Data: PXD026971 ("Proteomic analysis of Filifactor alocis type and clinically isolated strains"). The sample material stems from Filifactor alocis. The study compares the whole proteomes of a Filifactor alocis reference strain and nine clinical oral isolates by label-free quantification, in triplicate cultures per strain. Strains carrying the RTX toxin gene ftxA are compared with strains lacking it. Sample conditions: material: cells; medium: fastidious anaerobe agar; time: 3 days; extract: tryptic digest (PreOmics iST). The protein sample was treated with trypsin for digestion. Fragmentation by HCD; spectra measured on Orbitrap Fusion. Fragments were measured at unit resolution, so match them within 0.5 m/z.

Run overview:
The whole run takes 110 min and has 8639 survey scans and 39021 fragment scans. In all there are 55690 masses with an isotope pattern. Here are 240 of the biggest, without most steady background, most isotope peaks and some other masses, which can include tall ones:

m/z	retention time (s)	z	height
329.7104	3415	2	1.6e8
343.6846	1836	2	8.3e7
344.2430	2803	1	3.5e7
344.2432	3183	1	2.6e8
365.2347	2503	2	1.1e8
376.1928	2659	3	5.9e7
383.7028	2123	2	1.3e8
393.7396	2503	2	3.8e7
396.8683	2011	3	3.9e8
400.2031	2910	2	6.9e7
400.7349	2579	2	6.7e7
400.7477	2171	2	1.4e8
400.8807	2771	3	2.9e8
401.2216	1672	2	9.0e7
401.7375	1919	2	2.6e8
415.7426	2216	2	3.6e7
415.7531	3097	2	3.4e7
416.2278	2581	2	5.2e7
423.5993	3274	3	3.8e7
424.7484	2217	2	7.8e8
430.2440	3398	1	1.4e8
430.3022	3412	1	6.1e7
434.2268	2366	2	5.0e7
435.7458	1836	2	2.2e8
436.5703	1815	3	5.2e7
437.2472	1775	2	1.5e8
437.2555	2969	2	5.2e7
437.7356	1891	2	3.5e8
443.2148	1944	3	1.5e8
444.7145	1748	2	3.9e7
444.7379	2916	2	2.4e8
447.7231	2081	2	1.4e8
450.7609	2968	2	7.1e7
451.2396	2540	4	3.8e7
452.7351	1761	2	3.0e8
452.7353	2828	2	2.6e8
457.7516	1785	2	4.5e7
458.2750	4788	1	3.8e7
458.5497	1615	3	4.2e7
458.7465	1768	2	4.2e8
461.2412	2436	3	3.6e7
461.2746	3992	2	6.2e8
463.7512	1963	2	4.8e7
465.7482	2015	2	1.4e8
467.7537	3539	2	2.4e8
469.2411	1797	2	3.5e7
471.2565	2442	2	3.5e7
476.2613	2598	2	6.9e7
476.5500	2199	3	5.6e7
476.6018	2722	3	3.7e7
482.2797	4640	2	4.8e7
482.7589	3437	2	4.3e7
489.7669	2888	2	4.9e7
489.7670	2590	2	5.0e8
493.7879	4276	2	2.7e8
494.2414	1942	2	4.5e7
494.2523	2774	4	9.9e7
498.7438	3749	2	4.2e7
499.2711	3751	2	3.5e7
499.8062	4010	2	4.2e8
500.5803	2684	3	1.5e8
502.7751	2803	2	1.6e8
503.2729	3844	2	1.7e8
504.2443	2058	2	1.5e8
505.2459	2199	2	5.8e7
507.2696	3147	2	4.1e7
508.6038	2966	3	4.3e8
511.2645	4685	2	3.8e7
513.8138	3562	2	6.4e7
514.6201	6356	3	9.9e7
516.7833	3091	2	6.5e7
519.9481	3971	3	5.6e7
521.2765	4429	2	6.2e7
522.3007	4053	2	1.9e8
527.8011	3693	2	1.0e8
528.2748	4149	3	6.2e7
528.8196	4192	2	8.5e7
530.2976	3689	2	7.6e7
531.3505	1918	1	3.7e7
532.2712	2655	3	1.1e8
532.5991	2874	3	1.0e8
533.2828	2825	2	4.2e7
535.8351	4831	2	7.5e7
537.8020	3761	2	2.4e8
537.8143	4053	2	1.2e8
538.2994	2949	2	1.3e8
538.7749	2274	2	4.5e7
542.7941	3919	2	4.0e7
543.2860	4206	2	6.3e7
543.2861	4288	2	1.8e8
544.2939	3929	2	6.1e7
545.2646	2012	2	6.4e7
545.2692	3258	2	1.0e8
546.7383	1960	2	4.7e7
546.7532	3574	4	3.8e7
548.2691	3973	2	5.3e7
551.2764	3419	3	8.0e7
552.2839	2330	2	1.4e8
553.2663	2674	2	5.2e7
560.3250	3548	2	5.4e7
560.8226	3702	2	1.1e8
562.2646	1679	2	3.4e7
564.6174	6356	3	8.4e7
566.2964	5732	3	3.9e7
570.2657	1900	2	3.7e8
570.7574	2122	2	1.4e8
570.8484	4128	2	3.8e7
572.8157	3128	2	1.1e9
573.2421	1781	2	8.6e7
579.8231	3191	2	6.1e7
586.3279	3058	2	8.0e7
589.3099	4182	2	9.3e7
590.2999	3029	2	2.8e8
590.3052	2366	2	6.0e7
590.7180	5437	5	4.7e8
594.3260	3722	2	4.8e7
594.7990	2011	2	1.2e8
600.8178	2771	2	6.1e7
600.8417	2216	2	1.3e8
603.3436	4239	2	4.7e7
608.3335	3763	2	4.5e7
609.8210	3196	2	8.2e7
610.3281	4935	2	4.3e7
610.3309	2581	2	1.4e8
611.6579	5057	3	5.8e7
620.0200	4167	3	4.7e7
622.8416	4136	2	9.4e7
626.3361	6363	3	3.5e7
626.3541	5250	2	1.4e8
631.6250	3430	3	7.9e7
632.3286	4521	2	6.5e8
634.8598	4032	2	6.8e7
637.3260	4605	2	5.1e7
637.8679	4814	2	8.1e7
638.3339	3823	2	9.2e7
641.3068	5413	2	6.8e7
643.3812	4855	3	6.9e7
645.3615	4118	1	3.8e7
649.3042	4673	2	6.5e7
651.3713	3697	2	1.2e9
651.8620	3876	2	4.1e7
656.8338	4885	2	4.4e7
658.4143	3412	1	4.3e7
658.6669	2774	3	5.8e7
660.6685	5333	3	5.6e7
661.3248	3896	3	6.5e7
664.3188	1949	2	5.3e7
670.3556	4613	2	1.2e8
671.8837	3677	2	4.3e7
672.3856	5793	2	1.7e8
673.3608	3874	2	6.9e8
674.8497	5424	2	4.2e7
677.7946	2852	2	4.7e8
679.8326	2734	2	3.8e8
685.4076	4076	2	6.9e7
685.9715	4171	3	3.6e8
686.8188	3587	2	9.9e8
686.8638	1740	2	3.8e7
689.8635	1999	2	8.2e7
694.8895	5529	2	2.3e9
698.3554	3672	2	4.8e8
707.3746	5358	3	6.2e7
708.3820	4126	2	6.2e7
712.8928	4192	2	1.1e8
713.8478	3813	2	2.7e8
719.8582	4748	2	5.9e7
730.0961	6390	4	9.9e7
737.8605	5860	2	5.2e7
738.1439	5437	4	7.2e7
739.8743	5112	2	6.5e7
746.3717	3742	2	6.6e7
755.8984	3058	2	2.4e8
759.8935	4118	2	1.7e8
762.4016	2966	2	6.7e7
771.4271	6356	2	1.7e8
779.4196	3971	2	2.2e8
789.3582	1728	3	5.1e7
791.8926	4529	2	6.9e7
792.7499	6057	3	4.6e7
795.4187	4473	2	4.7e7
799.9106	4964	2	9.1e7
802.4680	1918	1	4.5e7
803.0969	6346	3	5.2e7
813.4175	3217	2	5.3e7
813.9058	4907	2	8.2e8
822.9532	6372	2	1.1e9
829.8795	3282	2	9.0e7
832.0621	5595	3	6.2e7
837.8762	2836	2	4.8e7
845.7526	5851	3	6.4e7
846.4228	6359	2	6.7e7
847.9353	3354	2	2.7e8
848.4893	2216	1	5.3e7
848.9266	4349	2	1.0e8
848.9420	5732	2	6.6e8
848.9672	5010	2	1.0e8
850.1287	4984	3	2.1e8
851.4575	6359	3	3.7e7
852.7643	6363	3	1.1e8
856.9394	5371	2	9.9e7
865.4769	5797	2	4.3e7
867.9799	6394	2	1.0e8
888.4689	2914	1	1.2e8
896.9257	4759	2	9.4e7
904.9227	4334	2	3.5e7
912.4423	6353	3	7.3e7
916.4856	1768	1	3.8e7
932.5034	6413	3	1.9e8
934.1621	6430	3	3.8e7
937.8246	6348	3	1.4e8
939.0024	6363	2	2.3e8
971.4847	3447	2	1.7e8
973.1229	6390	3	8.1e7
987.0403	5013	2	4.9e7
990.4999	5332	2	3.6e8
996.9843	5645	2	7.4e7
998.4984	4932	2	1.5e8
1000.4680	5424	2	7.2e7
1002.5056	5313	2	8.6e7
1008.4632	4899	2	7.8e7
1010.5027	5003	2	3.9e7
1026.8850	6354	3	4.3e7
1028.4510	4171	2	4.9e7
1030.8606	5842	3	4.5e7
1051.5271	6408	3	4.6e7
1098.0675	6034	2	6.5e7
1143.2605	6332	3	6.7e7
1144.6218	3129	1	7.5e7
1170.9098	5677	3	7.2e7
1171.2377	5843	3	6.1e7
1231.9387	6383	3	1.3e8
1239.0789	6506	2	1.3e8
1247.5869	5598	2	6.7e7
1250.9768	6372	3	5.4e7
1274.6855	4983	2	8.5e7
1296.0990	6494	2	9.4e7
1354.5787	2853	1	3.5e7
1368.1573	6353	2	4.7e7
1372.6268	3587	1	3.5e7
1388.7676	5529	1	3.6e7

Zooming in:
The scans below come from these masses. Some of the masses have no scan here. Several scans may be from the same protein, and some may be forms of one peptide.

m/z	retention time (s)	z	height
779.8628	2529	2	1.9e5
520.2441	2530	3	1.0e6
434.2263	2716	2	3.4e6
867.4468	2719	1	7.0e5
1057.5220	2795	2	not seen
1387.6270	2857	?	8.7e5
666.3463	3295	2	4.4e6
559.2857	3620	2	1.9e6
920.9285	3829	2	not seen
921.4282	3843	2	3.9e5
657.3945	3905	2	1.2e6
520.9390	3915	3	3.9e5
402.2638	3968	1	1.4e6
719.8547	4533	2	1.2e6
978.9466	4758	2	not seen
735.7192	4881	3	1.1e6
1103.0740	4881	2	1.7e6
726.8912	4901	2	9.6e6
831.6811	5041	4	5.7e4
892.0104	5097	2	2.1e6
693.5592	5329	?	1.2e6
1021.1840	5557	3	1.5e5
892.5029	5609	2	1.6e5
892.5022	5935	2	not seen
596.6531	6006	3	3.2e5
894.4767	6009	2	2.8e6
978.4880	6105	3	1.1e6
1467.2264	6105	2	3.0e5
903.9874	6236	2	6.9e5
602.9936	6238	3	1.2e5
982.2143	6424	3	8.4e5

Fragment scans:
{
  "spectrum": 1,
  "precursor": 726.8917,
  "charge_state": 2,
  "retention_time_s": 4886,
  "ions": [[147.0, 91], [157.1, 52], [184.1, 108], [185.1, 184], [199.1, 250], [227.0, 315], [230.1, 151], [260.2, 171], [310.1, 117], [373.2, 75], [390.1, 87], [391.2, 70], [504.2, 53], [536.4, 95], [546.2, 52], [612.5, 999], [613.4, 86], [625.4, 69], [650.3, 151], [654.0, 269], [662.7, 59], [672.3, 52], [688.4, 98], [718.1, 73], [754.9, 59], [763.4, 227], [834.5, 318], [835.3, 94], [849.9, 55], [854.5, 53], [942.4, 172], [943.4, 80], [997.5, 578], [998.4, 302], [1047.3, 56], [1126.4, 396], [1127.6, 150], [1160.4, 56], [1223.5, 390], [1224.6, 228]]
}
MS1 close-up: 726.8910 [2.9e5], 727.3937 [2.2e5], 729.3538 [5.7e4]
Candidate sequences:
1. GATPEYALNYILK, secure, 99%
From: Uncharacterized protein (HMPREF0389_01271, D6GT33)
Fragment ions:
y10++	612.5
y8	997.5
y9	1126.4
y10	1223.5
y7	834.5
y8 isotope	998.4
y11-H2O++	654.0
y10 isotope	1224.6
y6	763.4
y2	260.2
b3	230.1
y5	650.3
y9 isotope	1127.6
y4	536.4
y7 isotope	835.3
y1	147.0
y3	373.2
precursor-H2O++	718.1
y11++	662.7
b7-H2O	672.3

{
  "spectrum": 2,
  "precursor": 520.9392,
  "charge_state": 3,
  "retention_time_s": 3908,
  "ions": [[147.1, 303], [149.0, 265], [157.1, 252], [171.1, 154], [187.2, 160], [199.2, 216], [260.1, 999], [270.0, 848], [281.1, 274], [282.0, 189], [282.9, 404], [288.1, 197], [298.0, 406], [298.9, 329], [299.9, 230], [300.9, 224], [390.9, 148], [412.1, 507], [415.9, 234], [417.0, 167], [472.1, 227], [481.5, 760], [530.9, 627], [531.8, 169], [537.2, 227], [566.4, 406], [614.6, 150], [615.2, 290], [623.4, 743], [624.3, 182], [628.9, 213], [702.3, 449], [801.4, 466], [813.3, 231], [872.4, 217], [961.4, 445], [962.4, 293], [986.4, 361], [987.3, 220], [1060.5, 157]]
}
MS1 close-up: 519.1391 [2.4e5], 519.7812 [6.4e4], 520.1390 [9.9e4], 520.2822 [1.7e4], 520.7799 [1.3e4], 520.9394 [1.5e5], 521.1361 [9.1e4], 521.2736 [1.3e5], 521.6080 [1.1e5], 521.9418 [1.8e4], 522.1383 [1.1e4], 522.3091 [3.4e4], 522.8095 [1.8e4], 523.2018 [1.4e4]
Candidate sequences:
1. EWNAVTELRSDIK, secure, 99%
From: Uncharacterized protein (HMPREF0389_01271, D6GT33)
Fragment ions:
y2	260.1
y8++	481.5
y11++	623.4
y9++	530.9
b3-H2O	412.1
y8	961.4
b2-H2O	298.0
y10++	566.4
y1	147.1
y8 isotope	962.4
b7++ or y11+++	415.9
a2	288.1
y9	1060.5

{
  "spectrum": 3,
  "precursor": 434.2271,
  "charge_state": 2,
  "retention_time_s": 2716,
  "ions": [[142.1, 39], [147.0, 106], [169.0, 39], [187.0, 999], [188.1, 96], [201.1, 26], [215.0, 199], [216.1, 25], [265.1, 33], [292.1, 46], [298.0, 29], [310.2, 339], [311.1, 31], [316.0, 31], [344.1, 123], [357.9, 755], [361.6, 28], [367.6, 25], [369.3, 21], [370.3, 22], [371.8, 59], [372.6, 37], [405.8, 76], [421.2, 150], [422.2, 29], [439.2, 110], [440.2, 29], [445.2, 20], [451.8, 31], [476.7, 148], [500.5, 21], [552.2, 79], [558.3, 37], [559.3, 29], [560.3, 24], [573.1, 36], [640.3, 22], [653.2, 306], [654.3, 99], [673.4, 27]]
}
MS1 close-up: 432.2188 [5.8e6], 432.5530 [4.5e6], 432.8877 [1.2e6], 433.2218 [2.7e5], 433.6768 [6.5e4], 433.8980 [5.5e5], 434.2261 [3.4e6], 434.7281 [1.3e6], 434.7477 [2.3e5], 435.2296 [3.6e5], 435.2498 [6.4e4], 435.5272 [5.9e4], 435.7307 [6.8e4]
Candidate sequences:
1. DVTIEYK, secure, 99%
From: Uncharacterized protein (HMPREF0389_01271, D6GT33)
Fragment ions:
a2	187.0
y2	310.2
y5	653.2
b2	215.0
y3-H2O	421.2
y3	439.2
y1	147.0
y5 isotope	654.3
y4	552.2
y2-H2O	292.1
b5	558.3
b3	316.0
b3-H2O	298.0
y3 isotope	440.2

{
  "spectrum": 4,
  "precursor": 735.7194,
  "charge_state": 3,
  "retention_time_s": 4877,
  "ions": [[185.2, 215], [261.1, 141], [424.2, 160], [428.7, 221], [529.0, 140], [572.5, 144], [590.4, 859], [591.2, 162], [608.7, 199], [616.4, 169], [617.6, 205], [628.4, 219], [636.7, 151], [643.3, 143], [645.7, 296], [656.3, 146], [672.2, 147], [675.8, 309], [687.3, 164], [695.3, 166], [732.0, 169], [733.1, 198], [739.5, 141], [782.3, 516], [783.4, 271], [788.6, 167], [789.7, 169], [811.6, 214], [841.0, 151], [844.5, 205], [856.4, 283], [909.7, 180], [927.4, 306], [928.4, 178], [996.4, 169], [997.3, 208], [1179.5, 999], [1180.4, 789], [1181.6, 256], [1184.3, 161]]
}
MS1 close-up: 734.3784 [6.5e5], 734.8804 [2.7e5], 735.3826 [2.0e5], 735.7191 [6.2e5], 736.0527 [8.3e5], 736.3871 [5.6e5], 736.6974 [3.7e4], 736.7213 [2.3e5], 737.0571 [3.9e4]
Candidate sequences:
1. VATGEVDIAAVPSNVSSALYNK, probable, 90%
From: Uncharacterized protein (HMPREF0389_01271, D6GT33)
Fragment ions:
y11	1179.5
y11++	590.4
y11 isotope	1180.4
y7	782.3
y13++	675.8
b10	927.4
b9	856.4
y7 isotope	783.4
b10 isotope	928.4
y6	695.3
y3	424.2
b7	672.2
y2	261.1

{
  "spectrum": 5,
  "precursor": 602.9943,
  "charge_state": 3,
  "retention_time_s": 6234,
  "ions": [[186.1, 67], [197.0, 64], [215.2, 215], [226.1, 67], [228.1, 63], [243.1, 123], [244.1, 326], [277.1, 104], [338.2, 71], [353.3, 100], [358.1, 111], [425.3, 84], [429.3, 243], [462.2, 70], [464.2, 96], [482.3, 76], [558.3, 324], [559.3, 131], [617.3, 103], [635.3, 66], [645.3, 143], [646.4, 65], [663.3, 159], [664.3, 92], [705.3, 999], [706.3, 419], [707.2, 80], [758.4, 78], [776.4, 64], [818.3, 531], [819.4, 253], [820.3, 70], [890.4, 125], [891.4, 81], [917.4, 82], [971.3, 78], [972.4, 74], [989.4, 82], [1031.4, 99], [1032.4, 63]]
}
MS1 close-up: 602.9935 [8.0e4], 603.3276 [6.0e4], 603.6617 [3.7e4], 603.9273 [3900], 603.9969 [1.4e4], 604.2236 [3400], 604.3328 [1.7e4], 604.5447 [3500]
Candidate sequences:
1. ELLSGYLNVLFEANPK, secure, 99%
From: Uncharacterized protein (HMPREF0389_01271, D6GT33)
Fragment ions:
y6	705.3
y7	818.3
y6 isotope	706.3
y2	244.1
y5	558.3
y7 isotope	819.4
y4	429.3
y4++ or a2	215.2
b6	663.3
b6-H2O or y11-H2O++	645.3
y5 isotope	559.3
b8	890.4
b2	243.1
y3	358.1
y6++	353.3
y9	1031.4
b9	989.4
y8	917.4
b8 isotope	891.4
b7-H2O	758.4
b5-H2O	482.3
b3-H2O	338.2
a6	635.3
b7	776.4
y9 isotope	1032.4

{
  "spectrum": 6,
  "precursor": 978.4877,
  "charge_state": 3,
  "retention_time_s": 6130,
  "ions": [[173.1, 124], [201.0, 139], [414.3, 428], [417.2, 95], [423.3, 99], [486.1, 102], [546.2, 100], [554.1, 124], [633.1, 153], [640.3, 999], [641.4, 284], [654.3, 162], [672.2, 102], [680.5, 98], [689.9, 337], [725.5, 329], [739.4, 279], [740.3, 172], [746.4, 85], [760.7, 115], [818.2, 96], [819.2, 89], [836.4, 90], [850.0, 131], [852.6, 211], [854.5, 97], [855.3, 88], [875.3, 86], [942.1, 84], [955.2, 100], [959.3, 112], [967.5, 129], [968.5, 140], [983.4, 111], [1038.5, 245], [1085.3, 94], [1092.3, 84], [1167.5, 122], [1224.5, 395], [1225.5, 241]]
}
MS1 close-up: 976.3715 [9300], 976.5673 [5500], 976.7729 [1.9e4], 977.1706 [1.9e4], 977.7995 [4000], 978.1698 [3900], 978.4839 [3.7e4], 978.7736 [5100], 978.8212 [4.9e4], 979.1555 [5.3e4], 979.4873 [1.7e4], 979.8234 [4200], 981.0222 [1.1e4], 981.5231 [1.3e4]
Candidate sequences:
1. SIEFTNSNVDEAAAFIGEADIVPEPVAK, probable, 90%
From: Uncharacterized protein (HMPREF0389_01271, D6GT33)
Fragment ions:
y6	640.3
y4	414.3
y12	1224.5
b13++	689.9
b14++	725.5
y6 isotope	641.4
y7	739.4
y10	1038.5
y12 isotope	1225.5
y8	852.6
y7 isotope	740.3
b12++	654.3
b2	201.0
y9	967.5
b10++	554.1
a2	173.1
y11	1167.5

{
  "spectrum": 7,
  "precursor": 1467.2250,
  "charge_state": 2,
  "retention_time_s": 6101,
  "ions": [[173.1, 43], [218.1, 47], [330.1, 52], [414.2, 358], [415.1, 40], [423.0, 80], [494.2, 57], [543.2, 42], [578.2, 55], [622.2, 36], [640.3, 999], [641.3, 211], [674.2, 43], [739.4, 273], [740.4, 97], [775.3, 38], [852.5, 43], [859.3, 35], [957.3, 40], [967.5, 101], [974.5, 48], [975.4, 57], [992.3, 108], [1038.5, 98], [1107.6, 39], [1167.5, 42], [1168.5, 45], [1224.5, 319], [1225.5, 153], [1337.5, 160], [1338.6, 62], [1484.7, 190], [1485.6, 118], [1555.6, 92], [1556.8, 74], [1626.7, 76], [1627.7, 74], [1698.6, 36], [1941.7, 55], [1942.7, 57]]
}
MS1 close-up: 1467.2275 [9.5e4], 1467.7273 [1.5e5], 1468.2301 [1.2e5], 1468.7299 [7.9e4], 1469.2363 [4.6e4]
The same neutral mass as scan 6, in a different charge state and at about the same time. Shared peaks include scan 6's y4, y6, y7, y8, y9, y10, y11 and y12.
Candidate sequences:
1. SIEFTNSNVDEAAAFIGEADIVPEPVAK, secure, 99%
From: Uncharacterized protein (HMPREF0389_01271, D6GT33)
Fragment ions:
y6	640.3
y4	414.2
y12	1224.5
y7	739.4
y6 isotope	641.3
y14	1484.7
y13	1337.5
y12 isotope	1225.5
y14 isotope	1485.6
b9	992.3
y9	967.5
y10	1038.5
y7 isotope	740.4
y15	1555.6
y16	1626.7
y16 isotope	1627.7
y15 isotope	1556.8
y13 isotope	1338.6
b9-NH3	975.4
b5	578.2
b3	330.1
b9-H2O	974.5
y2	218.1
a2	173.1
b6-H2O	674.2
y8	852.5
y5	543.2
y11	1167.5
y4 isotope	415.1
b10	1107.6
y6-H2O	622.2

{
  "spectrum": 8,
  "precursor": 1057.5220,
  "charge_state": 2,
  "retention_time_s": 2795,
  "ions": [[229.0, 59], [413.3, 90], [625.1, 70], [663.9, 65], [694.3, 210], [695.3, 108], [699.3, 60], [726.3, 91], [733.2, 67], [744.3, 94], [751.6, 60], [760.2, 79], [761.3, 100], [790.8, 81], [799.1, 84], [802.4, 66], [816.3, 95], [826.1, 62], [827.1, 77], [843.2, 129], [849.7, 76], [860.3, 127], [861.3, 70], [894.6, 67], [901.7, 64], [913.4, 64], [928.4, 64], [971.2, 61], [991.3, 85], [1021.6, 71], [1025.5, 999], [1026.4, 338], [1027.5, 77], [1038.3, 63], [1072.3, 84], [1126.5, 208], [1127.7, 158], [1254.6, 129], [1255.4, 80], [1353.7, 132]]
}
Candidate sequences:
1. NNTTSNEVQTPPAAEQATIK, probable, 90%
From: Uncharacterized protein (HMPREF0389_01271, D6GT33)
Fragment ions:
y10	1025.5
y10 isotope	1026.4
y11	1126.5
y11 isotope	1127.7
y13	1353.7
b8-NH3	843.2
y12	1254.6
b8	860.3
b7	761.3
b7-NH3	744.3
b10-NH3	1072.3
y15++	799.1
y12 isotope	1255.4
b8 isotope	861.3
a7	733.2
y9	928.4
b2	229.0

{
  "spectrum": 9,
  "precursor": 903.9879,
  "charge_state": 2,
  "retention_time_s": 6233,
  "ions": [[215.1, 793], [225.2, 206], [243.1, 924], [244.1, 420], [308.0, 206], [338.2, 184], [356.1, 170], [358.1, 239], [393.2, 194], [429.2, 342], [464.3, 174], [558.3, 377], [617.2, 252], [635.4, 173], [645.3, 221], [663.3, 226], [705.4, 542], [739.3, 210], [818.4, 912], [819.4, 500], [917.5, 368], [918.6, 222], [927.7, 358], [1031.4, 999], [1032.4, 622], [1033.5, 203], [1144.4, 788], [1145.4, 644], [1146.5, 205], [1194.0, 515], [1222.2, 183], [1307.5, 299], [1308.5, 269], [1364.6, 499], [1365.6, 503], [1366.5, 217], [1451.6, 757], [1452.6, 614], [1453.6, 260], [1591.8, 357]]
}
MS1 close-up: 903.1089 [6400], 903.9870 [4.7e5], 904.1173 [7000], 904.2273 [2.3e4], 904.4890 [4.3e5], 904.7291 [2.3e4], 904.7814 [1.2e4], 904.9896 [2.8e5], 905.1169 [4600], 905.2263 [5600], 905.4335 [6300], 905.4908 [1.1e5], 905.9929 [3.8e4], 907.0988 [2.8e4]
The same neutral mass as scan 5, at another charge and at about the same time. The peaks in common include that scan's b6, y3, y4, y5, y6, y7, y8 and y9.
Candidate sequences:
1. ELLSGYLNVLFEANPK, secure, 99%
From: Uncharacterized protein (HMPREF0389_01271, D6GT33)
Fragment ions:
y9	1031.4
b2	243.1
y7	818.4
a2	215.1
y10	1144.4
y13	1451.6
y10 isotope	1145.4
y9 isotope	1032.4
y13 isotope	1452.6
y6	705.4
y12 isotope	1365.6
y7 isotope	819.4
y12	1364.6
y5	558.3
y8	917.5
y4	429.2
y11	1307.5
y11 isotope	1308.5
y3	358.1
b6	663.3
y8 isotope	918.6
b6-H2O	645.3
b2-H2O	225.2
b3-H2O	338.2
a6	635.4
b3	356.1

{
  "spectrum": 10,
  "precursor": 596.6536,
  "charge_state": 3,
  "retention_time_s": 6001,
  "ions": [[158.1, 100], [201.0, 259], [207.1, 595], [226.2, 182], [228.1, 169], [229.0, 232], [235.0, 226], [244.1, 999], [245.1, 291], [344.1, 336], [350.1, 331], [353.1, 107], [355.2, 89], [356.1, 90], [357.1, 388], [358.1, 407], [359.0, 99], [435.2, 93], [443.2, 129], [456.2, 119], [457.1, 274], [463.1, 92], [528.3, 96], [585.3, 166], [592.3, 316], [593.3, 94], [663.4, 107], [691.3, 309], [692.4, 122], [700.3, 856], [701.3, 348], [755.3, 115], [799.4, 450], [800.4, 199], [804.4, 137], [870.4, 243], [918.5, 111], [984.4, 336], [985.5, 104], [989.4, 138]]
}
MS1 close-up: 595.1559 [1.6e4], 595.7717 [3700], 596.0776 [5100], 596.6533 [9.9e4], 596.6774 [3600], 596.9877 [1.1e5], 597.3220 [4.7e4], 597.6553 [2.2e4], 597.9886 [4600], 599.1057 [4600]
Candidate sequences:
1. AYDIEVLNAVDEVIPK, secure, 99%
From: Uncharacterized protein (HMPREF0389_01271, D6GT33)
Fragment ions:
y2	244.1
y6	700.3
a2	207.1
y7	799.4
y3	357.1
y6 isotope	701.3
y9	984.4
b3	350.1
b5	592.3
b6	691.3
y8	870.4
b2	235.0
y7 isotope	800.4
y2-H2O	226.2
y5	585.3
b9	989.4
b7	804.4
b6 isotope	692.4
y4	456.2
b8	918.5
y12++	663.4
y9 isotope	985.5
b5 isotope	593.3
a4	435.2
b4	463.1

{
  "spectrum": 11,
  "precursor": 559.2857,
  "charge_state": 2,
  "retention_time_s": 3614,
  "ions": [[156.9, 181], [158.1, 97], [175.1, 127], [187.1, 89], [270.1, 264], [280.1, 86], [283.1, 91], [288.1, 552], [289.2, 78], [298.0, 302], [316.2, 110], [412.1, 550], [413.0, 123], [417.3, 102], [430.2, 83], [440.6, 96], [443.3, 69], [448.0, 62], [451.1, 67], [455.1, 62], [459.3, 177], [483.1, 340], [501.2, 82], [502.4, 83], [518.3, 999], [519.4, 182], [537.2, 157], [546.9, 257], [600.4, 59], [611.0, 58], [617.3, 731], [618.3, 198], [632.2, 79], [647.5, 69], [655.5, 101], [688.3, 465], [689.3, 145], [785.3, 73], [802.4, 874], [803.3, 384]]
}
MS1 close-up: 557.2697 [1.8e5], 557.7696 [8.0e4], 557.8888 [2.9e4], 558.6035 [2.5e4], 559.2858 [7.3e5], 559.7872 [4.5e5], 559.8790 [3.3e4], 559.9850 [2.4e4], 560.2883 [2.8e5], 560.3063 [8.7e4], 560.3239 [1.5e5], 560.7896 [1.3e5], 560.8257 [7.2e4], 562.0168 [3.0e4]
Candidate sequences:
1. EWNAVTELR, secure, 99%
From: Uncharacterized protein (HMPREF0389_01271, D6GT33)
Fragment ions:
y4	518.3
y7	802.4
y5	617.3
y2 or a2	288.1
b3-H2O	412.1
y6	688.3
y7 isotope	803.3
b4-H2O	483.1
b2-H2O	298.0
y2-H2O	270.1
y5 isotope	618.3
y4 isotope	519.4
y6 isotope	689.3
y1	175.1
b2	316.2
y3	417.3
b3	430.2
b4	501.2
y7-NH3	785.3

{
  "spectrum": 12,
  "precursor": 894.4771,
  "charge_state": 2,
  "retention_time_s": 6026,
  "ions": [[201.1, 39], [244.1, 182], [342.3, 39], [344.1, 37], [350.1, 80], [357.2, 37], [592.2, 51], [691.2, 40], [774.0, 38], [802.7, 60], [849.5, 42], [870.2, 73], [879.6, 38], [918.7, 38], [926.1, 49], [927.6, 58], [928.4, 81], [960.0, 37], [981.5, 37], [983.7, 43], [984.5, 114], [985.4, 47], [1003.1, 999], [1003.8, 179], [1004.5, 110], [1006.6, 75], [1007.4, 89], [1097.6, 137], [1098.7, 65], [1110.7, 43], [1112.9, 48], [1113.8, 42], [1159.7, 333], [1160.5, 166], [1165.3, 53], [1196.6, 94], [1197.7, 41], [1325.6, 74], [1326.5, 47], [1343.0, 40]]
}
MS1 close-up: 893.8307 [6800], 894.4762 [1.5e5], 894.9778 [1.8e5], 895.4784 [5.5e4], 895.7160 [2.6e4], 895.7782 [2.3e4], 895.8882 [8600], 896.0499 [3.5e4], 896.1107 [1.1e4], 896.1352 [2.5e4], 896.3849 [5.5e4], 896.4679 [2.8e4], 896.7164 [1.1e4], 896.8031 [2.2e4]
The same neutral mass as scan 10, in a different charge state and at about the same time. Shared peaks include that scan's b3, b5, b6, y2, y3 and y9.
Candidate sequences:
1. AYDIEVLNAVDEVIPK, secure, 99%
From: Uncharacterized protein (HMPREF0389_01271, D6GT33)
Fragment ions:
y2	244.1
y10	1097.6
y9	984.5
y11	1196.6
b3	350.1
y12	1325.6
y10 isotope	1098.7
b5	592.2
y9 isotope	985.4
y12 isotope	1326.5
y11 isotope	1197.7
b6	691.2
y3	357.2

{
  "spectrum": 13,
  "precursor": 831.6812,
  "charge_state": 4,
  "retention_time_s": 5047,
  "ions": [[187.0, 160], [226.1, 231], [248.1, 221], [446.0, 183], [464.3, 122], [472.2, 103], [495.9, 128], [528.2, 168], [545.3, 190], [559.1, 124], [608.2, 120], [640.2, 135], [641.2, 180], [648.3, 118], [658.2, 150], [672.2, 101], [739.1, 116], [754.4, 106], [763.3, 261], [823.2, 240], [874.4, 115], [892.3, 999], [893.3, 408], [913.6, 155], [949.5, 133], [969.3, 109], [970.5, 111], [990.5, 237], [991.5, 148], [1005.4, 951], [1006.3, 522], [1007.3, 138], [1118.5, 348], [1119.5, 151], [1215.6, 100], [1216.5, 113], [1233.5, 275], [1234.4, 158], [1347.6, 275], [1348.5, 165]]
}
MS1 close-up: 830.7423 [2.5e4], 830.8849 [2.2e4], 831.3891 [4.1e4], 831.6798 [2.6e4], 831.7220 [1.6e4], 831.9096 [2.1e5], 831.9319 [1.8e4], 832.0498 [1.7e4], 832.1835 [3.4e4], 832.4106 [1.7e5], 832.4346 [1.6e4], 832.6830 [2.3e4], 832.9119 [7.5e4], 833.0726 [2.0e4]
Candidate sequences:
1. SEHAEC(cam)LAALTNDKN(deam)GIAVLPQPFVTVAQTK, uncertain, 55%
2. SEHAEC(cam)LAALTN(deam)DKNGIAVLPQPFVTVAQTK, outside chance, 10%
3. none of these, outside chance, 35%
Localization is not certain.
From: Uncharacterized protein (HMPREF0389_01271, D6GT33), if the peptide is right
Fragment ions (first sequence):
y17++	892.3
y19-H2O++ or y19-NH3++	1005.4
y10	1118.5
y9	990.5
y2	248.1
y5-H2O	528.2
b17++	913.6
y10 isotope	1119.5
y9 isotope	991.5
y9++	495.9
y11++	608.2
b23++	1216.5
b9	969.3
y11	1215.6

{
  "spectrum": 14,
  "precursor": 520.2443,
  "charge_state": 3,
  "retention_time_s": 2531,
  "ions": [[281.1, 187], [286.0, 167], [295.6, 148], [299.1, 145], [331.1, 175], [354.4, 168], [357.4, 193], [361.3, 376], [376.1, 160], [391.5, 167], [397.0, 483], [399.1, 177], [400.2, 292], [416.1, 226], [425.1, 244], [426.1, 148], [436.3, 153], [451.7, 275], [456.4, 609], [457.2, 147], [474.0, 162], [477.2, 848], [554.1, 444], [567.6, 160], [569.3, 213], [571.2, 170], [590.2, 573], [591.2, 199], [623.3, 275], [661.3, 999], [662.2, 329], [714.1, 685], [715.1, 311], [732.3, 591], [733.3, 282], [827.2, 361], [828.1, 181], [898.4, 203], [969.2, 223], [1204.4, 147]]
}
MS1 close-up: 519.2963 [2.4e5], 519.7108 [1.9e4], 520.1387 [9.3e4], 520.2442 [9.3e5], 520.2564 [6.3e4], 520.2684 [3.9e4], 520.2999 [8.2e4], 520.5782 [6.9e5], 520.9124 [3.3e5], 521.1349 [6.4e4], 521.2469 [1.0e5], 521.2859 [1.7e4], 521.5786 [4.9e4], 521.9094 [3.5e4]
Candidate sequences:
1. SEHAEC(cam)LAALTNDK, secure, 99%
From: Uncharacterized protein (HMPREF0389_01271, D6GT33)
Fragment ions:
y6	661.3
y4	477.2
b6	714.1
y7	732.3
y5	590.2
b5	554.1
b7	827.2
y6 isotope	662.2
b6 isotope	715.1
y7 isotope	733.3
b4	425.1
b9	969.2
b8	898.4
y5 isotope	591.2
b7 isotope	828.1
y6++	331.1
y3	376.1
y10++	567.6
y5++	295.6

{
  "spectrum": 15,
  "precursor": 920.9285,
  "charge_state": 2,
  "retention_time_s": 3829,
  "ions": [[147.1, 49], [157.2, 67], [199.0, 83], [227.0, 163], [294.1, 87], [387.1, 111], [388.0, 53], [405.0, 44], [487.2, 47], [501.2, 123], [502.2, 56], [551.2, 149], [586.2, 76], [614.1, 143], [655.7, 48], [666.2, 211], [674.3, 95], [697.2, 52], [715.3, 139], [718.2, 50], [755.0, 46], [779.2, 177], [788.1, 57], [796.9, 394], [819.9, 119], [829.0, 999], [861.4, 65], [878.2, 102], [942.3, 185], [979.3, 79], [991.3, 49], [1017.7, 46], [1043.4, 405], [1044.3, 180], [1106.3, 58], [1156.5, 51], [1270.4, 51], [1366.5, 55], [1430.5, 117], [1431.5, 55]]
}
Candidate sequences:
1. AIPEC(cam)NITYIDGAEM(ox)K, secure, 99%
From: Uncharacterized protein (HMPREF0389_01271, D6GT33)
Fragment ions:
y14++	829.0
y9	1043.4
y6	666.2
y8	942.3
y9 isotope	1044.3
y7	779.2
y5	551.2
y14-H2O++	819.9
y12	1430.5
y2	294.1
a2	157.2
y12 isotope	1431.5
y11	1270.4
y10	1156.5
y1	147.1
y3-H2O	405.0

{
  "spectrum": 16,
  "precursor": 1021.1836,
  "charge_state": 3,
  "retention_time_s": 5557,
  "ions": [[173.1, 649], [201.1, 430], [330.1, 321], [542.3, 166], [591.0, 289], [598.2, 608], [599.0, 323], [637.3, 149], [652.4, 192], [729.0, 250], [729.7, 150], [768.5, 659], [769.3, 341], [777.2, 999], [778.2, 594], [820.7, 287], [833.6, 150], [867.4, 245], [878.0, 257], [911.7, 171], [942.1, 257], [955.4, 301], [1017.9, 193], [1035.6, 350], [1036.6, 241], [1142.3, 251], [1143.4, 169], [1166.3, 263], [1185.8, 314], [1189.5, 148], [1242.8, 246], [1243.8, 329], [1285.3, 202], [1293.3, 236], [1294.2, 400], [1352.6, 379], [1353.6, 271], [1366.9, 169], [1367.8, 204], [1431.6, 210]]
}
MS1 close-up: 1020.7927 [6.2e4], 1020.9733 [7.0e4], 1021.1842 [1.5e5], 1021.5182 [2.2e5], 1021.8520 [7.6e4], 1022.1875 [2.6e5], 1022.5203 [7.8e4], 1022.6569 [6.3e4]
Relative to scan 6, the neutral mass is about 128.09 Da heavier. Recurring here: that scan's b2. Shifted by that mass: scan 6's y4 to 542.3 (y5 here), y6 to 768.5 (y7 here), y7 to 867.4 (y8 here), y10 to 1166.3 (y11 here), y12 to 1352.6 (y13 here).
Candidate sequences:
1. SIEFTNSNVDEAAAFIGEADIVPEPVAKK, probable, 90%
From: Uncharacterized protein (HMPREF0389_01271, D6GT33)
Fragment ions:
y7	768.5
a2	173.1
b2	201.1
y13	1352.6
y20++	1035.6
y7 isotope	769.3
b3	330.1
y23++	1185.8
y13 isotope	1353.6
y11	1166.3
y17++	878.0
y22++	1142.3
y24++	1242.8
y8	867.4
y25++	1293.3
y27++ or b14-H2O	1431.6
y19+++	652.4
y26+++	911.7
y26++	1366.9
y5	542.3
y16-H2O++	833.6

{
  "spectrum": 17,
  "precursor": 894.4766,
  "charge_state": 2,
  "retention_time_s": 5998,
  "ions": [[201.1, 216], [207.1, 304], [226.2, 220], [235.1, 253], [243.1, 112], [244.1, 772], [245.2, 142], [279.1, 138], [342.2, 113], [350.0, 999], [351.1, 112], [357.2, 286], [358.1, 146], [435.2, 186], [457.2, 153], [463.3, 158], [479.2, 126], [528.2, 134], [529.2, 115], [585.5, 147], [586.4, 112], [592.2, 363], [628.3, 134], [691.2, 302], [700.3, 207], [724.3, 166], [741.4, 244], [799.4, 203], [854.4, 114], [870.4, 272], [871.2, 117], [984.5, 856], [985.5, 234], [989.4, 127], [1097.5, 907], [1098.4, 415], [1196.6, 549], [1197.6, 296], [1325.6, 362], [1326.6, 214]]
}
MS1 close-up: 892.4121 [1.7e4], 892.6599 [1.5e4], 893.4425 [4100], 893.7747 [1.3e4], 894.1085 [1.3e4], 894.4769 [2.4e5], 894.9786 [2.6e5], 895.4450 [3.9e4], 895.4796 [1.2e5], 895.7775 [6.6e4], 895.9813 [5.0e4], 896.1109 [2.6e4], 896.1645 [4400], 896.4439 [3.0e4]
Same neutral mass as scan 10, in a different charge state and at about the same time. Recurring here: scan 10's b9, y2, y3, y5, y6, y7, y8 and y9.
Candidate sequences:
1. AYDIEVLNAVDEVIPK, secure, 99%
From: Uncharacterized protein (HMPREF0389_01271, D6GT33)
Fragment ions:
b3	350.0
y10	1097.5
y9	984.5
y2	244.1
y11	1196.6
y10 isotope	1098.4
b5	592.2
y12	1325.6
a2	207.1
b6	691.2
y11 isotope	1197.6
y3	357.2
y8	870.4
b2	235.1
y9 isotope	985.5
y12 isotope	1326.6
y6	700.3
y7	799.4
a4	435.2
b4	463.3
y5	585.5
b9	989.4
y8 isotope	871.2
b3 isotope	351.1

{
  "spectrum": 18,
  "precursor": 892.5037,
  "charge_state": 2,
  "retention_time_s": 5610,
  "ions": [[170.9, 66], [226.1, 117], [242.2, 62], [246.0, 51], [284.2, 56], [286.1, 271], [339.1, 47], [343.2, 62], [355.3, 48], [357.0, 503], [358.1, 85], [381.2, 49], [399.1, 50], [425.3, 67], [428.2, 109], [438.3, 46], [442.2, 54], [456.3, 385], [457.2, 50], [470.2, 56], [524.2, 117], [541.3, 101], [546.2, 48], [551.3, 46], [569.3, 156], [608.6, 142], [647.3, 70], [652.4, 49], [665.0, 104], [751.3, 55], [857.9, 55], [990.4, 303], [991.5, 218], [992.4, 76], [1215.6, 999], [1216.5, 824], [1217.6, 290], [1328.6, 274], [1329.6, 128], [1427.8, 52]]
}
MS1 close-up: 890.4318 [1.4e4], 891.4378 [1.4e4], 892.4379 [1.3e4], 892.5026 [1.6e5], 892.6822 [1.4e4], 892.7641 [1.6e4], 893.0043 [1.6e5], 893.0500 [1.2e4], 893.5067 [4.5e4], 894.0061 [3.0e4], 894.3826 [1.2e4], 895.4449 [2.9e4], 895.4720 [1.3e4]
Candidate sequences:
1. N(deam)GIAVLPQPFVTVAQTK, probable, 90%
From: Uncharacterized protein (HMPREF0389_01271, D6GT33)
Fragment ions:
y11	1215.6
y11 isotope	1216.5
b4	357.0
b5	456.3
y9	990.4
y12	1328.6
b3	286.1
y9 isotope	991.5
b6	569.3
y11++	608.6
y12 isotope	1329.6
a5	428.2
y12++	665.0
a6	541.3
y6	647.3
y13	1427.8
b5 isotope	457.2
y5	546.2
b4-H2O	339.1
b6-H2O	551.3
b5-H2O	438.3

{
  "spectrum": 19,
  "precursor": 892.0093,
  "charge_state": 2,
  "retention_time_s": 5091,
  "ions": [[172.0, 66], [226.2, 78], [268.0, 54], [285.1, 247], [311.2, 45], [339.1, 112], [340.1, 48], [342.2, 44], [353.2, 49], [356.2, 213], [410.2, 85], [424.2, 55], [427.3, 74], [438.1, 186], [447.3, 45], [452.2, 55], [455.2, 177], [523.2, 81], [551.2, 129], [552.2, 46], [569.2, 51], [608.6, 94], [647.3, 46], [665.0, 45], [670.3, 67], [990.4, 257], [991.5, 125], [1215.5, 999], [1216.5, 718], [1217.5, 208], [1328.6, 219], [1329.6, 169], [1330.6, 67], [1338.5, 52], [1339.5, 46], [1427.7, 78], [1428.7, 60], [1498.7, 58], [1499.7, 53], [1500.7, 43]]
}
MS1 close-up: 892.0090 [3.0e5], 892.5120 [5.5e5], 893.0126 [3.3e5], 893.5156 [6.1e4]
Relative to scan 18, the neutral mass is about 0.99 Da lighter. Shared peaks include scan 18's y9, y11, y11++, y12, y12++ and y13.
Candidate sequences:
1. NGIAVLPQPFVTVAQTK, secure, 99%
From: Uncharacterized protein (HMPREF0389_01271, D6GT33)
Fragment ions:
y11	1215.5
y11 isotope	1216.5
y9	990.4
b3	285.1
y12	1328.6
b4	356.2
b5-NH3	438.1
b5	455.2
y12 isotope	1329.6
b6-NH3	551.2
y9 isotope	991.5
b4-NH3	339.1
y11++	608.6
y13	1427.7
a5	427.3
b2	172.0
y13 isotope	1428.7
y14	1498.7
b3-NH3	268.0
y14 isotope	1499.7
b6-NH3 isotope	552.2
y12++	665.0

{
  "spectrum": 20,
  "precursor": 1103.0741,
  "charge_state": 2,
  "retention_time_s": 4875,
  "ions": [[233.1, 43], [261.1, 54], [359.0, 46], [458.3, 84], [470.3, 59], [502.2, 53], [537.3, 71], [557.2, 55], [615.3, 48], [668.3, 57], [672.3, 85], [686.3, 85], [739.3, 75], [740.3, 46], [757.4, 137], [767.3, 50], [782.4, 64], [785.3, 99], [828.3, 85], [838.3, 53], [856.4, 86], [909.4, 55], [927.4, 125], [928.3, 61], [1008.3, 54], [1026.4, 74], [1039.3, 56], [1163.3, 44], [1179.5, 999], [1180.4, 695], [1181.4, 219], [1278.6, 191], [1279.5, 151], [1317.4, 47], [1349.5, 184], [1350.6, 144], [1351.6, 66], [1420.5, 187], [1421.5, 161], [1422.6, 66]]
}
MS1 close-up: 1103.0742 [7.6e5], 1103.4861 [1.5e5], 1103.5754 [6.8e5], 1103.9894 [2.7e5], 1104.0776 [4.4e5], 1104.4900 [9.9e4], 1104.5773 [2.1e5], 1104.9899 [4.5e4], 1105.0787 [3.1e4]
The same neutral mass as scan 4, in a different charge state and at about the same time. The peaks in common include that scan's b7, b9, b10, y2, y7 and y11.
Candidate sequences:
1. VATGEVDIAAVPSNVSSALYNK, probable, 90%
From: Uncharacterized protein (HMPREF0389_01271, D6GT33)
Fragment ions:
y11	1179.5
y11 isotope	1180.4
y12	1278.6
y14	1420.5
y13	1349.5
y14 isotope	1421.5
y12 isotope	1279.5
y13 isotope	1350.6
a8	757.4
b10	927.4
b8	785.3
b9	856.4
a9	828.3
b7	672.3
b5	458.3
b11	1026.4
y4	537.3
y7	782.4
b10 isotope	928.3
b6	557.2
b10-H2O	909.4
y2	261.1
b11-H2O	1008.3
b9-H2O	838.3
b8-H2O	767.3

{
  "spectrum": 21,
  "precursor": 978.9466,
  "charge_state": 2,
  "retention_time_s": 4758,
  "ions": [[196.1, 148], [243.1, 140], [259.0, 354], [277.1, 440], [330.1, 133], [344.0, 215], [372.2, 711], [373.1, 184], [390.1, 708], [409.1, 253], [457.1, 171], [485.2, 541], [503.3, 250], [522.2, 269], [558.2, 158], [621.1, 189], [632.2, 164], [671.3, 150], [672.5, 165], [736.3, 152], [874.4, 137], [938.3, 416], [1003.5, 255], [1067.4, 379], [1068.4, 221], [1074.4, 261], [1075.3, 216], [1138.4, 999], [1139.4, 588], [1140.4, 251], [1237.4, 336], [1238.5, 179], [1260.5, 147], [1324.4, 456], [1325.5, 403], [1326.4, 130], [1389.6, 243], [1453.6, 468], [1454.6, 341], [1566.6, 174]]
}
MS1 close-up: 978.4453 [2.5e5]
Candidate sequences: not identified

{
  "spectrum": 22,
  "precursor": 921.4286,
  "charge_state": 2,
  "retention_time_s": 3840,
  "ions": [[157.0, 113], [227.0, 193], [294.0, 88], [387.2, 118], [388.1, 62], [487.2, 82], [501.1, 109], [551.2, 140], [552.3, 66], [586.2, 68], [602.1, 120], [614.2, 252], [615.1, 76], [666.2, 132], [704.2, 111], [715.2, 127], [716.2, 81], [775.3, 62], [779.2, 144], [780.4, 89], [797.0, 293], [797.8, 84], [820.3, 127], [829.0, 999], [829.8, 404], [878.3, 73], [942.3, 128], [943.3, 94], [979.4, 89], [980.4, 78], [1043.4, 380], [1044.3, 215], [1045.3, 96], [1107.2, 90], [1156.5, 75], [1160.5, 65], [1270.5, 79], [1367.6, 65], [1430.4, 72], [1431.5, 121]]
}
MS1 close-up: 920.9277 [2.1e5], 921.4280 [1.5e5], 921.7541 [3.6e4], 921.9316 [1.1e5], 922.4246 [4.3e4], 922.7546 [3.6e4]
Candidate sequences:
1. AIPEC(cam)NITYIDGAEM(ox)K at M+1, secure, 99%
From: Uncharacterized protein (HMPREF0389_01271, D6GT33)
Fragment ions:
y14++	829.0
y9	1043.4
y9 isotope	1044.3
y7	779.2
y5	551.2
y6	666.2
y8	942.3
a2	157.0
y8 isotope	943.3
y2	294.0
y11	1270.5
y10	1156.5
y5 isotope	552.3

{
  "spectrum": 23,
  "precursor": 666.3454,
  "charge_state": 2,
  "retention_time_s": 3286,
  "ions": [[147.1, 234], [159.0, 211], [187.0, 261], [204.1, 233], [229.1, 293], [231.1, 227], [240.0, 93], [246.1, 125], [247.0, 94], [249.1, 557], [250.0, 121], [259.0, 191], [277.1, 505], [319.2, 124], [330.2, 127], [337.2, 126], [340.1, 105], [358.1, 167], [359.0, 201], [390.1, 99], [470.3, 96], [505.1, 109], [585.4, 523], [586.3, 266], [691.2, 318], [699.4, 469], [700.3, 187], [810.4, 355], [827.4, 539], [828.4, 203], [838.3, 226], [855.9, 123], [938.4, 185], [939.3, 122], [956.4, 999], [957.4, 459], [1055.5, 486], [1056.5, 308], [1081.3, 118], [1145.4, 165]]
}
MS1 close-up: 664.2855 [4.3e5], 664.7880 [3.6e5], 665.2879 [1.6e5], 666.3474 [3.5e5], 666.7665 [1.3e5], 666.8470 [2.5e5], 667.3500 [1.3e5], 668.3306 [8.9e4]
Candidate sequences:
1. EFVEQNPELVK, secure, 99%
From: Uncharacterized protein (HMPREF0389_01271, D6GT33)
Fragment ions:
y8	956.4
a2	249.1
y7	827.4
y5	585.4
b2	277.1
y9	1055.5
y6	699.4
y8 isotope	957.4
y7-NH3	810.4
y9 isotope	1056.5
y2-NH3	229.1
y5 isotope	586.3
y1	147.1
y7 isotope	828.4
b2-H2O	259.0
y6 isotope	700.3
y8-H2O	938.4
b3-H2O	358.1
y2	246.1
y8-H2O isotope	939.3
b4	505.1

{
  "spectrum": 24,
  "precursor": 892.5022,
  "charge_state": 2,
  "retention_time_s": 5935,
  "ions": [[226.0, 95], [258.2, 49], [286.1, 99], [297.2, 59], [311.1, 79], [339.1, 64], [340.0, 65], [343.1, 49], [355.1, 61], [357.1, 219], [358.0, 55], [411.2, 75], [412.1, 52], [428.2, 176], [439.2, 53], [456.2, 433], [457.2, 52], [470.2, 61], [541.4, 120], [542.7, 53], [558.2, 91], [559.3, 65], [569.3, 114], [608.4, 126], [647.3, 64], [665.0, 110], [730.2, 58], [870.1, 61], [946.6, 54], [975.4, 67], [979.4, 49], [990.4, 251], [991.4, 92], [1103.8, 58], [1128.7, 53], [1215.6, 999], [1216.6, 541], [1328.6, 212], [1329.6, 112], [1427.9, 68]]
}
Same precursor as scan 18, but 5 min later. Recurring here: scan 18's b6, y6, y9, y11, y11++, y12, y12++ and y13.
Candidate sequences:
1. N(deam)GIAVLPQPFVTVAQTK, favoured, 80%
2. none of these, outside chance, 20%
From: Uncharacterized protein (HMPREF0389_01271, D6GT33), if the peptide is right
Fragment ions:
y11	1215.6
y11 isotope	1216.6
b5	456.2
y9	990.4
b4	357.1
y12	1328.6
a5	428.2
y11++	608.4
a6	541.4
b6	569.3
y12 isotope	1329.6
y12++	665.0
b3	286.1
y9 isotope	991.4
y13	1427.9
b4-NH3	340.0
b4-H2O	339.1
y6	647.3
b5-NH3	439.2
b5 isotope	457.2
a3	258.2

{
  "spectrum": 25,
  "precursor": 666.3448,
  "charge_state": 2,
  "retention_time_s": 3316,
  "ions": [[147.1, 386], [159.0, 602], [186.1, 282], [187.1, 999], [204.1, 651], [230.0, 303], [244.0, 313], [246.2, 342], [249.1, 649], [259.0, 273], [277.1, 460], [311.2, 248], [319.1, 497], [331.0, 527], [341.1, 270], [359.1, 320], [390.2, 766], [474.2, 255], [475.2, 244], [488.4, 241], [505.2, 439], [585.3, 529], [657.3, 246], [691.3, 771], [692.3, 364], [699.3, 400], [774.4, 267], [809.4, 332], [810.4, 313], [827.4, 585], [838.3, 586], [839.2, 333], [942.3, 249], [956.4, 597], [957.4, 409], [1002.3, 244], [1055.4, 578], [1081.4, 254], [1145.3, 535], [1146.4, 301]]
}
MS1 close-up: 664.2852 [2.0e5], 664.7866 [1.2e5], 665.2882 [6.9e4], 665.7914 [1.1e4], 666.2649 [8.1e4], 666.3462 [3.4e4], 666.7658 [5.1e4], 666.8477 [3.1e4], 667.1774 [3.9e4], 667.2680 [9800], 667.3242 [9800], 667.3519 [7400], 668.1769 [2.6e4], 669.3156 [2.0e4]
The same precursor as scan 23 and at about the same time. Shared peaks include that scan's b4, y1, y2, y5, y6, y7, y8 and y9.
Candidate sequences:
1. EFVEQNPELVK, secure, 99%
From: Uncharacterized protein (HMPREF0389_01271, D6GT33)
Fragment ions:
a2	249.1
y8	956.4
y7	827.4
y9	1055.4
y5	585.3
b2	277.1
b4	505.2
y8 isotope	957.4
y6	699.3
y1	147.1
y2	246.2
y3	359.1
b2-H2O	259.0
y3-H2O or y6-H2O++	341.1
precursor-H2O++	657.3
y4	488.4

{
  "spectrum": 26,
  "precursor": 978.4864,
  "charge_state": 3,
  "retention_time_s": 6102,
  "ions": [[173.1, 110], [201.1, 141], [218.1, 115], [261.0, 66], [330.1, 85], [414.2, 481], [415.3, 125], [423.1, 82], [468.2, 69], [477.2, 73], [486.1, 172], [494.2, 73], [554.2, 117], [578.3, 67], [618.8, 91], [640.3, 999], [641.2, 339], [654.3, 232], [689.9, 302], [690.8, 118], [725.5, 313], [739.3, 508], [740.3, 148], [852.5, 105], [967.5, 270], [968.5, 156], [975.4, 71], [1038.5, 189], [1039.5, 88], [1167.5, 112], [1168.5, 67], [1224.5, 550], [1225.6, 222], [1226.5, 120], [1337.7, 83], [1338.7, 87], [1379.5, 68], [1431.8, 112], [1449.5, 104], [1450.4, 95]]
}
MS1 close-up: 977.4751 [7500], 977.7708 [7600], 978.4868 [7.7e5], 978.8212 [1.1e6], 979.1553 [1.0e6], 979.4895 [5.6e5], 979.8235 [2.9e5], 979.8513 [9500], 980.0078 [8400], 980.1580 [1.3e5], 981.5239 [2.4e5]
The same neutral mass as scan 7, in a different charge state and at about the same time. The peaks in common include scan 7's y6, y7, y8, y9, y10, y11, y12 and y13.
Candidate sequences:
1. SIEFTNSNVDEAAAFIGEADIVPEPVAK, secure, 99%
From: Uncharacterized protein (HMPREF0389_01271, D6GT33)
Fragment ions:
y6	640.3
y12	1224.5
y7	739.3
y4	414.2
y6 isotope	641.2
b14++	725.5
b13++	689.9
y9	967.5
b12++	654.3
y12 isotope	1225.6
y10	1038.5
y9 isotope	968.5
y7 isotope	740.3
b2	201.1
y4 isotope	415.3
b10++	554.2
y2	218.1
y11	1167.5
a2	173.1
y8	852.5
b14	1449.5
b14 isotope	1450.4
b11++	618.8
y10 isotope	1039.5
y13 isotope	1338.7
b3	330.1
y13	1337.7
b4	477.2
b5	578.3
y11 isotope	1168.5

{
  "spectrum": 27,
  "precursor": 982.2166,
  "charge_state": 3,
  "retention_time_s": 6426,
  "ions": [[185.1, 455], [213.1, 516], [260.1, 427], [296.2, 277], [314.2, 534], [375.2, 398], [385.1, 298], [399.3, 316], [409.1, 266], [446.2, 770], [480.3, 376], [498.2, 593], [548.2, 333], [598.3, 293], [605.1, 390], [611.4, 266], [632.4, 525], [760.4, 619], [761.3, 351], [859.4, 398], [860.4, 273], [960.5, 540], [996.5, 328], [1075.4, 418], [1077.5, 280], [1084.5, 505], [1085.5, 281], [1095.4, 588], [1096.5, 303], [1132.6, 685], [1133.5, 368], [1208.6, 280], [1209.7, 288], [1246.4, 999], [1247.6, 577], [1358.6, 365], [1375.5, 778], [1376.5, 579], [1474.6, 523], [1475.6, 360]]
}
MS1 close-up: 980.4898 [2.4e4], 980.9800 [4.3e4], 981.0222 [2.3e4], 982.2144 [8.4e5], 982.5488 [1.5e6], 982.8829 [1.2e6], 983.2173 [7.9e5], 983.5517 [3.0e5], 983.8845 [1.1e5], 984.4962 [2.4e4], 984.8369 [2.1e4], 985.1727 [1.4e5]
Candidate sequences:
1. IVTLAINTLGVLYVVENGDTVQSVADLK, secure, 99%
From: Uncharacterized protein (HMPREF0389_01271, D6GT33)
Fragment ions:
y12	1246.4
y13	1375.5
y4	446.2
y11	1132.6
y7	760.4
b5	498.2
b11	1095.4
y13 isotope	1376.5
y12 isotope	1247.6
y9	960.5
b3	314.2
y6	632.4
y14	1474.6
b2	213.1
a2	185.1
y2	260.1
y10	1075.4
y3	375.2
y8	859.4
b5-H2O	480.3
y11 isotope	1133.5
y14 isotope	1475.6
y7 isotope	761.3
b10	996.5
b11 isotope	1096.5
b11-H2O	1077.5
b12	1208.6
b3-H2O	296.2
y8 isotope	860.4
b6	611.4
b4-H2O	409.1

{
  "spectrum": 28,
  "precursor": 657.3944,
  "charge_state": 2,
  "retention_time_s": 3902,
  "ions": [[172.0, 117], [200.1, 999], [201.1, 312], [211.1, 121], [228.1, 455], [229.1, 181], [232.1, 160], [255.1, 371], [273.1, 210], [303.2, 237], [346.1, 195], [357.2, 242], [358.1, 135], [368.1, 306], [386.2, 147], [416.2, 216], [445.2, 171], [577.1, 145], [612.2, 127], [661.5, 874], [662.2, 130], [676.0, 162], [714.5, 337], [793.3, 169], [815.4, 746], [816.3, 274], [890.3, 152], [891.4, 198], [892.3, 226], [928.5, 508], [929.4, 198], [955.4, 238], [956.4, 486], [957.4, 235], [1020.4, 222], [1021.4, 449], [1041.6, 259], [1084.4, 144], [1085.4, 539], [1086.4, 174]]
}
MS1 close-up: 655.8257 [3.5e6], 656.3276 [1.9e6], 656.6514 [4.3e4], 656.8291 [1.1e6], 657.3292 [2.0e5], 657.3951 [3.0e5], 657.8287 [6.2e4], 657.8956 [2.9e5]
Candidate sequences:
1. NGTLITGVIVAQK, secure, 99%
From: Uncharacterized protein (HMPREF0389_01271, D6GT33)
Fragment ions:
y8	815.4
y9	928.5
b3-H2O	255.1
y7	714.5
b4-H2O	368.1
y8 isotope	816.3
y10	1041.6
b3	273.1
y9 isotope	929.4
y3	346.1
y4	445.2
b4	386.2
b2	172.0

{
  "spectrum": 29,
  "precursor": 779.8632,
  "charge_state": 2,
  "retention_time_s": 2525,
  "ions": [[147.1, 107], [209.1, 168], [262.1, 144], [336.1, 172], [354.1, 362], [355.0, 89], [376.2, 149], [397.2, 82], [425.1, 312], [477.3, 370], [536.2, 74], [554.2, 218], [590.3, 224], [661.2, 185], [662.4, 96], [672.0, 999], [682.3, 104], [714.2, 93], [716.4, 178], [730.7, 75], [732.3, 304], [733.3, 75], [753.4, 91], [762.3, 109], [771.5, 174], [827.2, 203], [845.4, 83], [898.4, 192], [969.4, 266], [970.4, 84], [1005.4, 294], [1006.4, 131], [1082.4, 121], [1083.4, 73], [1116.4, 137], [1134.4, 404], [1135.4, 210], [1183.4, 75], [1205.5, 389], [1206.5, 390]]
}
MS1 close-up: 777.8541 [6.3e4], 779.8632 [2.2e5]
The same neutral mass as scan 14, in a different charge state and at about the same time. Shared peaks include scan 14's b7, b8, b9, y3, y4, y5, y6 and y7.
Candidate sequences:
1. SEHAEC(cam)LAALTNDK, secure, 99%
From: Uncharacterized protein (HMPREF0389_01271, D6GT33)
Fragment ions:
y12++	672.0
y10	1134.4
y11	1205.5
y4	477.3
b3	354.1
b4	425.1
y7	732.3
y9	1005.4
b9	969.4
y5	590.3
b5	554.2
y10 isotope	1135.4
b7	827.2
b8	898.4
y6	661.2
b3-H2O	336.1
y3	376.2
y2	262.1
y10-H2O	1116.4
y9 isotope	1006.4
b10	1082.4
y1	147.1
b6	714.2
b3 isotope	355.0
b9 isotope	970.4
y8	845.4
y7 isotope	733.3
b11	1183.4
b5-H2O	536.2
b10 isotope	1083.4

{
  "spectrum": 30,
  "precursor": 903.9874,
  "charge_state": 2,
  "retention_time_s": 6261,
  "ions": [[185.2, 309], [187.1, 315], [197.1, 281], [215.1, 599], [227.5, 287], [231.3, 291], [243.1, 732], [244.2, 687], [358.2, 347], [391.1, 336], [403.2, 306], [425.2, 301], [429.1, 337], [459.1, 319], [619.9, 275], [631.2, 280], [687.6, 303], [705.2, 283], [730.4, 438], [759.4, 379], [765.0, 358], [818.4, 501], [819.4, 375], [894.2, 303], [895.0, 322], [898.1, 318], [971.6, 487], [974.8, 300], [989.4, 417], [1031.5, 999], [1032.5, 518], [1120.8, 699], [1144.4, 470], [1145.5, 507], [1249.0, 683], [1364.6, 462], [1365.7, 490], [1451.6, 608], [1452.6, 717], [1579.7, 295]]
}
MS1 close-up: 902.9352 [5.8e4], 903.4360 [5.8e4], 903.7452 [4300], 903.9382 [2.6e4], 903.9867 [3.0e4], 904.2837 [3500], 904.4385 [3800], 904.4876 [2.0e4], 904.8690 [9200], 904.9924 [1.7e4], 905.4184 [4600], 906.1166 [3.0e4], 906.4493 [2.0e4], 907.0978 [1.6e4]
The same neutral mass as scan 5, at another charge and at about the same time. Recurring here: that scan's b2, b9, y3, y4, y6, y7 and y9.
Candidate sequences:
1. ELLSGYLNVLFEANPK, secure, 99%
From: Uncharacterized protein (HMPREF0389_01271, D6GT33)
Fragment ions:
y9	1031.5
b2	243.1
y13	1451.6
a2	215.1
y9 isotope	1032.5
y7	818.4
y12 isotope	1365.7
y10	1144.4
y12	1364.6
b9	989.4
y3	358.2
y4	429.1
precursor-H2O++	895.0
y8++	459.1
b4-H2O	425.2
y6	705.2

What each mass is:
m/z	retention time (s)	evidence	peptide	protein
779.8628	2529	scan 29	SEHAEC(cam)LAALTNDK	Uncharacterized protein (D6GT33)
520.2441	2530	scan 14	SEHAEC(cam)LAALTNDK	Uncharacterized protein (D6GT33)
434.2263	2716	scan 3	DVTIEYK	Uncharacterized protein (D6GT33)
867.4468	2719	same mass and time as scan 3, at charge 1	DVTIEYK	Uncharacterized protein (D6GT33)
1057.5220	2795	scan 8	NNTTSNEVQTPPAAEQATIK	Uncharacterized protein (D6GT33)
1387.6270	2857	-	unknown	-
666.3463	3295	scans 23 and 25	EFVEQNPELVK	Uncharacterized protein (D6GT33)
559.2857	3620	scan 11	EWNAVTELR	Uncharacterized protein (D6GT33)
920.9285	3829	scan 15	AIPEC(cam)NITYIDGAEM(ox)K	Uncharacterized protein (D6GT33)
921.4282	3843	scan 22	AIPEC(cam)NITYIDGAEM(ox)K at M+1	Uncharacterized protein (D6GT33)
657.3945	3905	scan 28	NGTLITGVIVAQK	Uncharacterized protein (D6GT33)
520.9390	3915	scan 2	EWNAVTELRSDIK	Uncharacterized protein (D6GT33)
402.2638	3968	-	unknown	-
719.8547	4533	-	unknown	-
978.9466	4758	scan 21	unknown	-
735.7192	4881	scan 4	VATGEVDIAAVPSNVSSALYNK	Uncharacterized protein (D6GT33)
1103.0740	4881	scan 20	VATGEVDIAAVPSNVSSALYNK	Uncharacterized protein (D6GT33)
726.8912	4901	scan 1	GATPEYALNYILK	Uncharacterized protein (D6GT33)
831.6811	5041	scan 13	SEHAEC(cam)LAALTNDKN(deam)GIAVLPQPFVTVAQTK (uncertain)	Uncharacterized protein (D6GT33), if the peptide is right
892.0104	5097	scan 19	NGIAVLPQPFVTVAQTK	Uncharacterized protein (D6GT33)
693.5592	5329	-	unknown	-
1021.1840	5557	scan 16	SIEFTNSNVDEAAAFIGEADIVPEPVAKK	Uncharacterized protein (D6GT33)
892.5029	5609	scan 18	N(deam)GIAVLPQPFVTVAQTK	Uncharacterized protein (D6GT33)
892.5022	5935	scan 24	N(deam)GIAVLPQPFVTVAQTK (uncertain)	Uncharacterized protein (D6GT33), if the peptide is right
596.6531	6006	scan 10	AYDIEVLNAVDEVIPK	Uncharacterized protein (D6GT33)
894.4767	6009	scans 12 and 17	AYDIEVLNAVDEVIPK	Uncharacterized protein (D6GT33)
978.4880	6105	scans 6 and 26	SIEFTNSNVDEAAAFIGEADIVPEPVAK	Uncharacterized protein (D6GT33)
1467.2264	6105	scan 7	SIEFTNSNVDEAAAFIGEADIVPEPVAK	Uncharacterized protein (D6GT33)
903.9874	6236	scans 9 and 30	ELLSGYLNVLFEANPK	Uncharacterized protein (D6GT33)
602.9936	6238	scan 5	ELLSGYLNVLFEANPK	Uncharacterized protein (D6GT33)
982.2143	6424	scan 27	IVTLAINTLGVLYVVENGDTVQSVADLK	Uncharacterized protein (D6GT33)

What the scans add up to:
- Scans 1, 2, 3, 4, 5, 6, 7, 8, 9, 10, 11, 12, 14, 15, 16, 17, 18, 19, 20, 22, 23, 25, 26, 27, 28, 29 and 30: 16 peptides of Uncharacterized protein (HMPREF0389_01271, D6GT33). These scans cover residues 22-41, 67-104, 109-136, 146-158, 167-204, 217-253 and 262-322 of its 337 residues. Scans 13 and 24 may belong here too.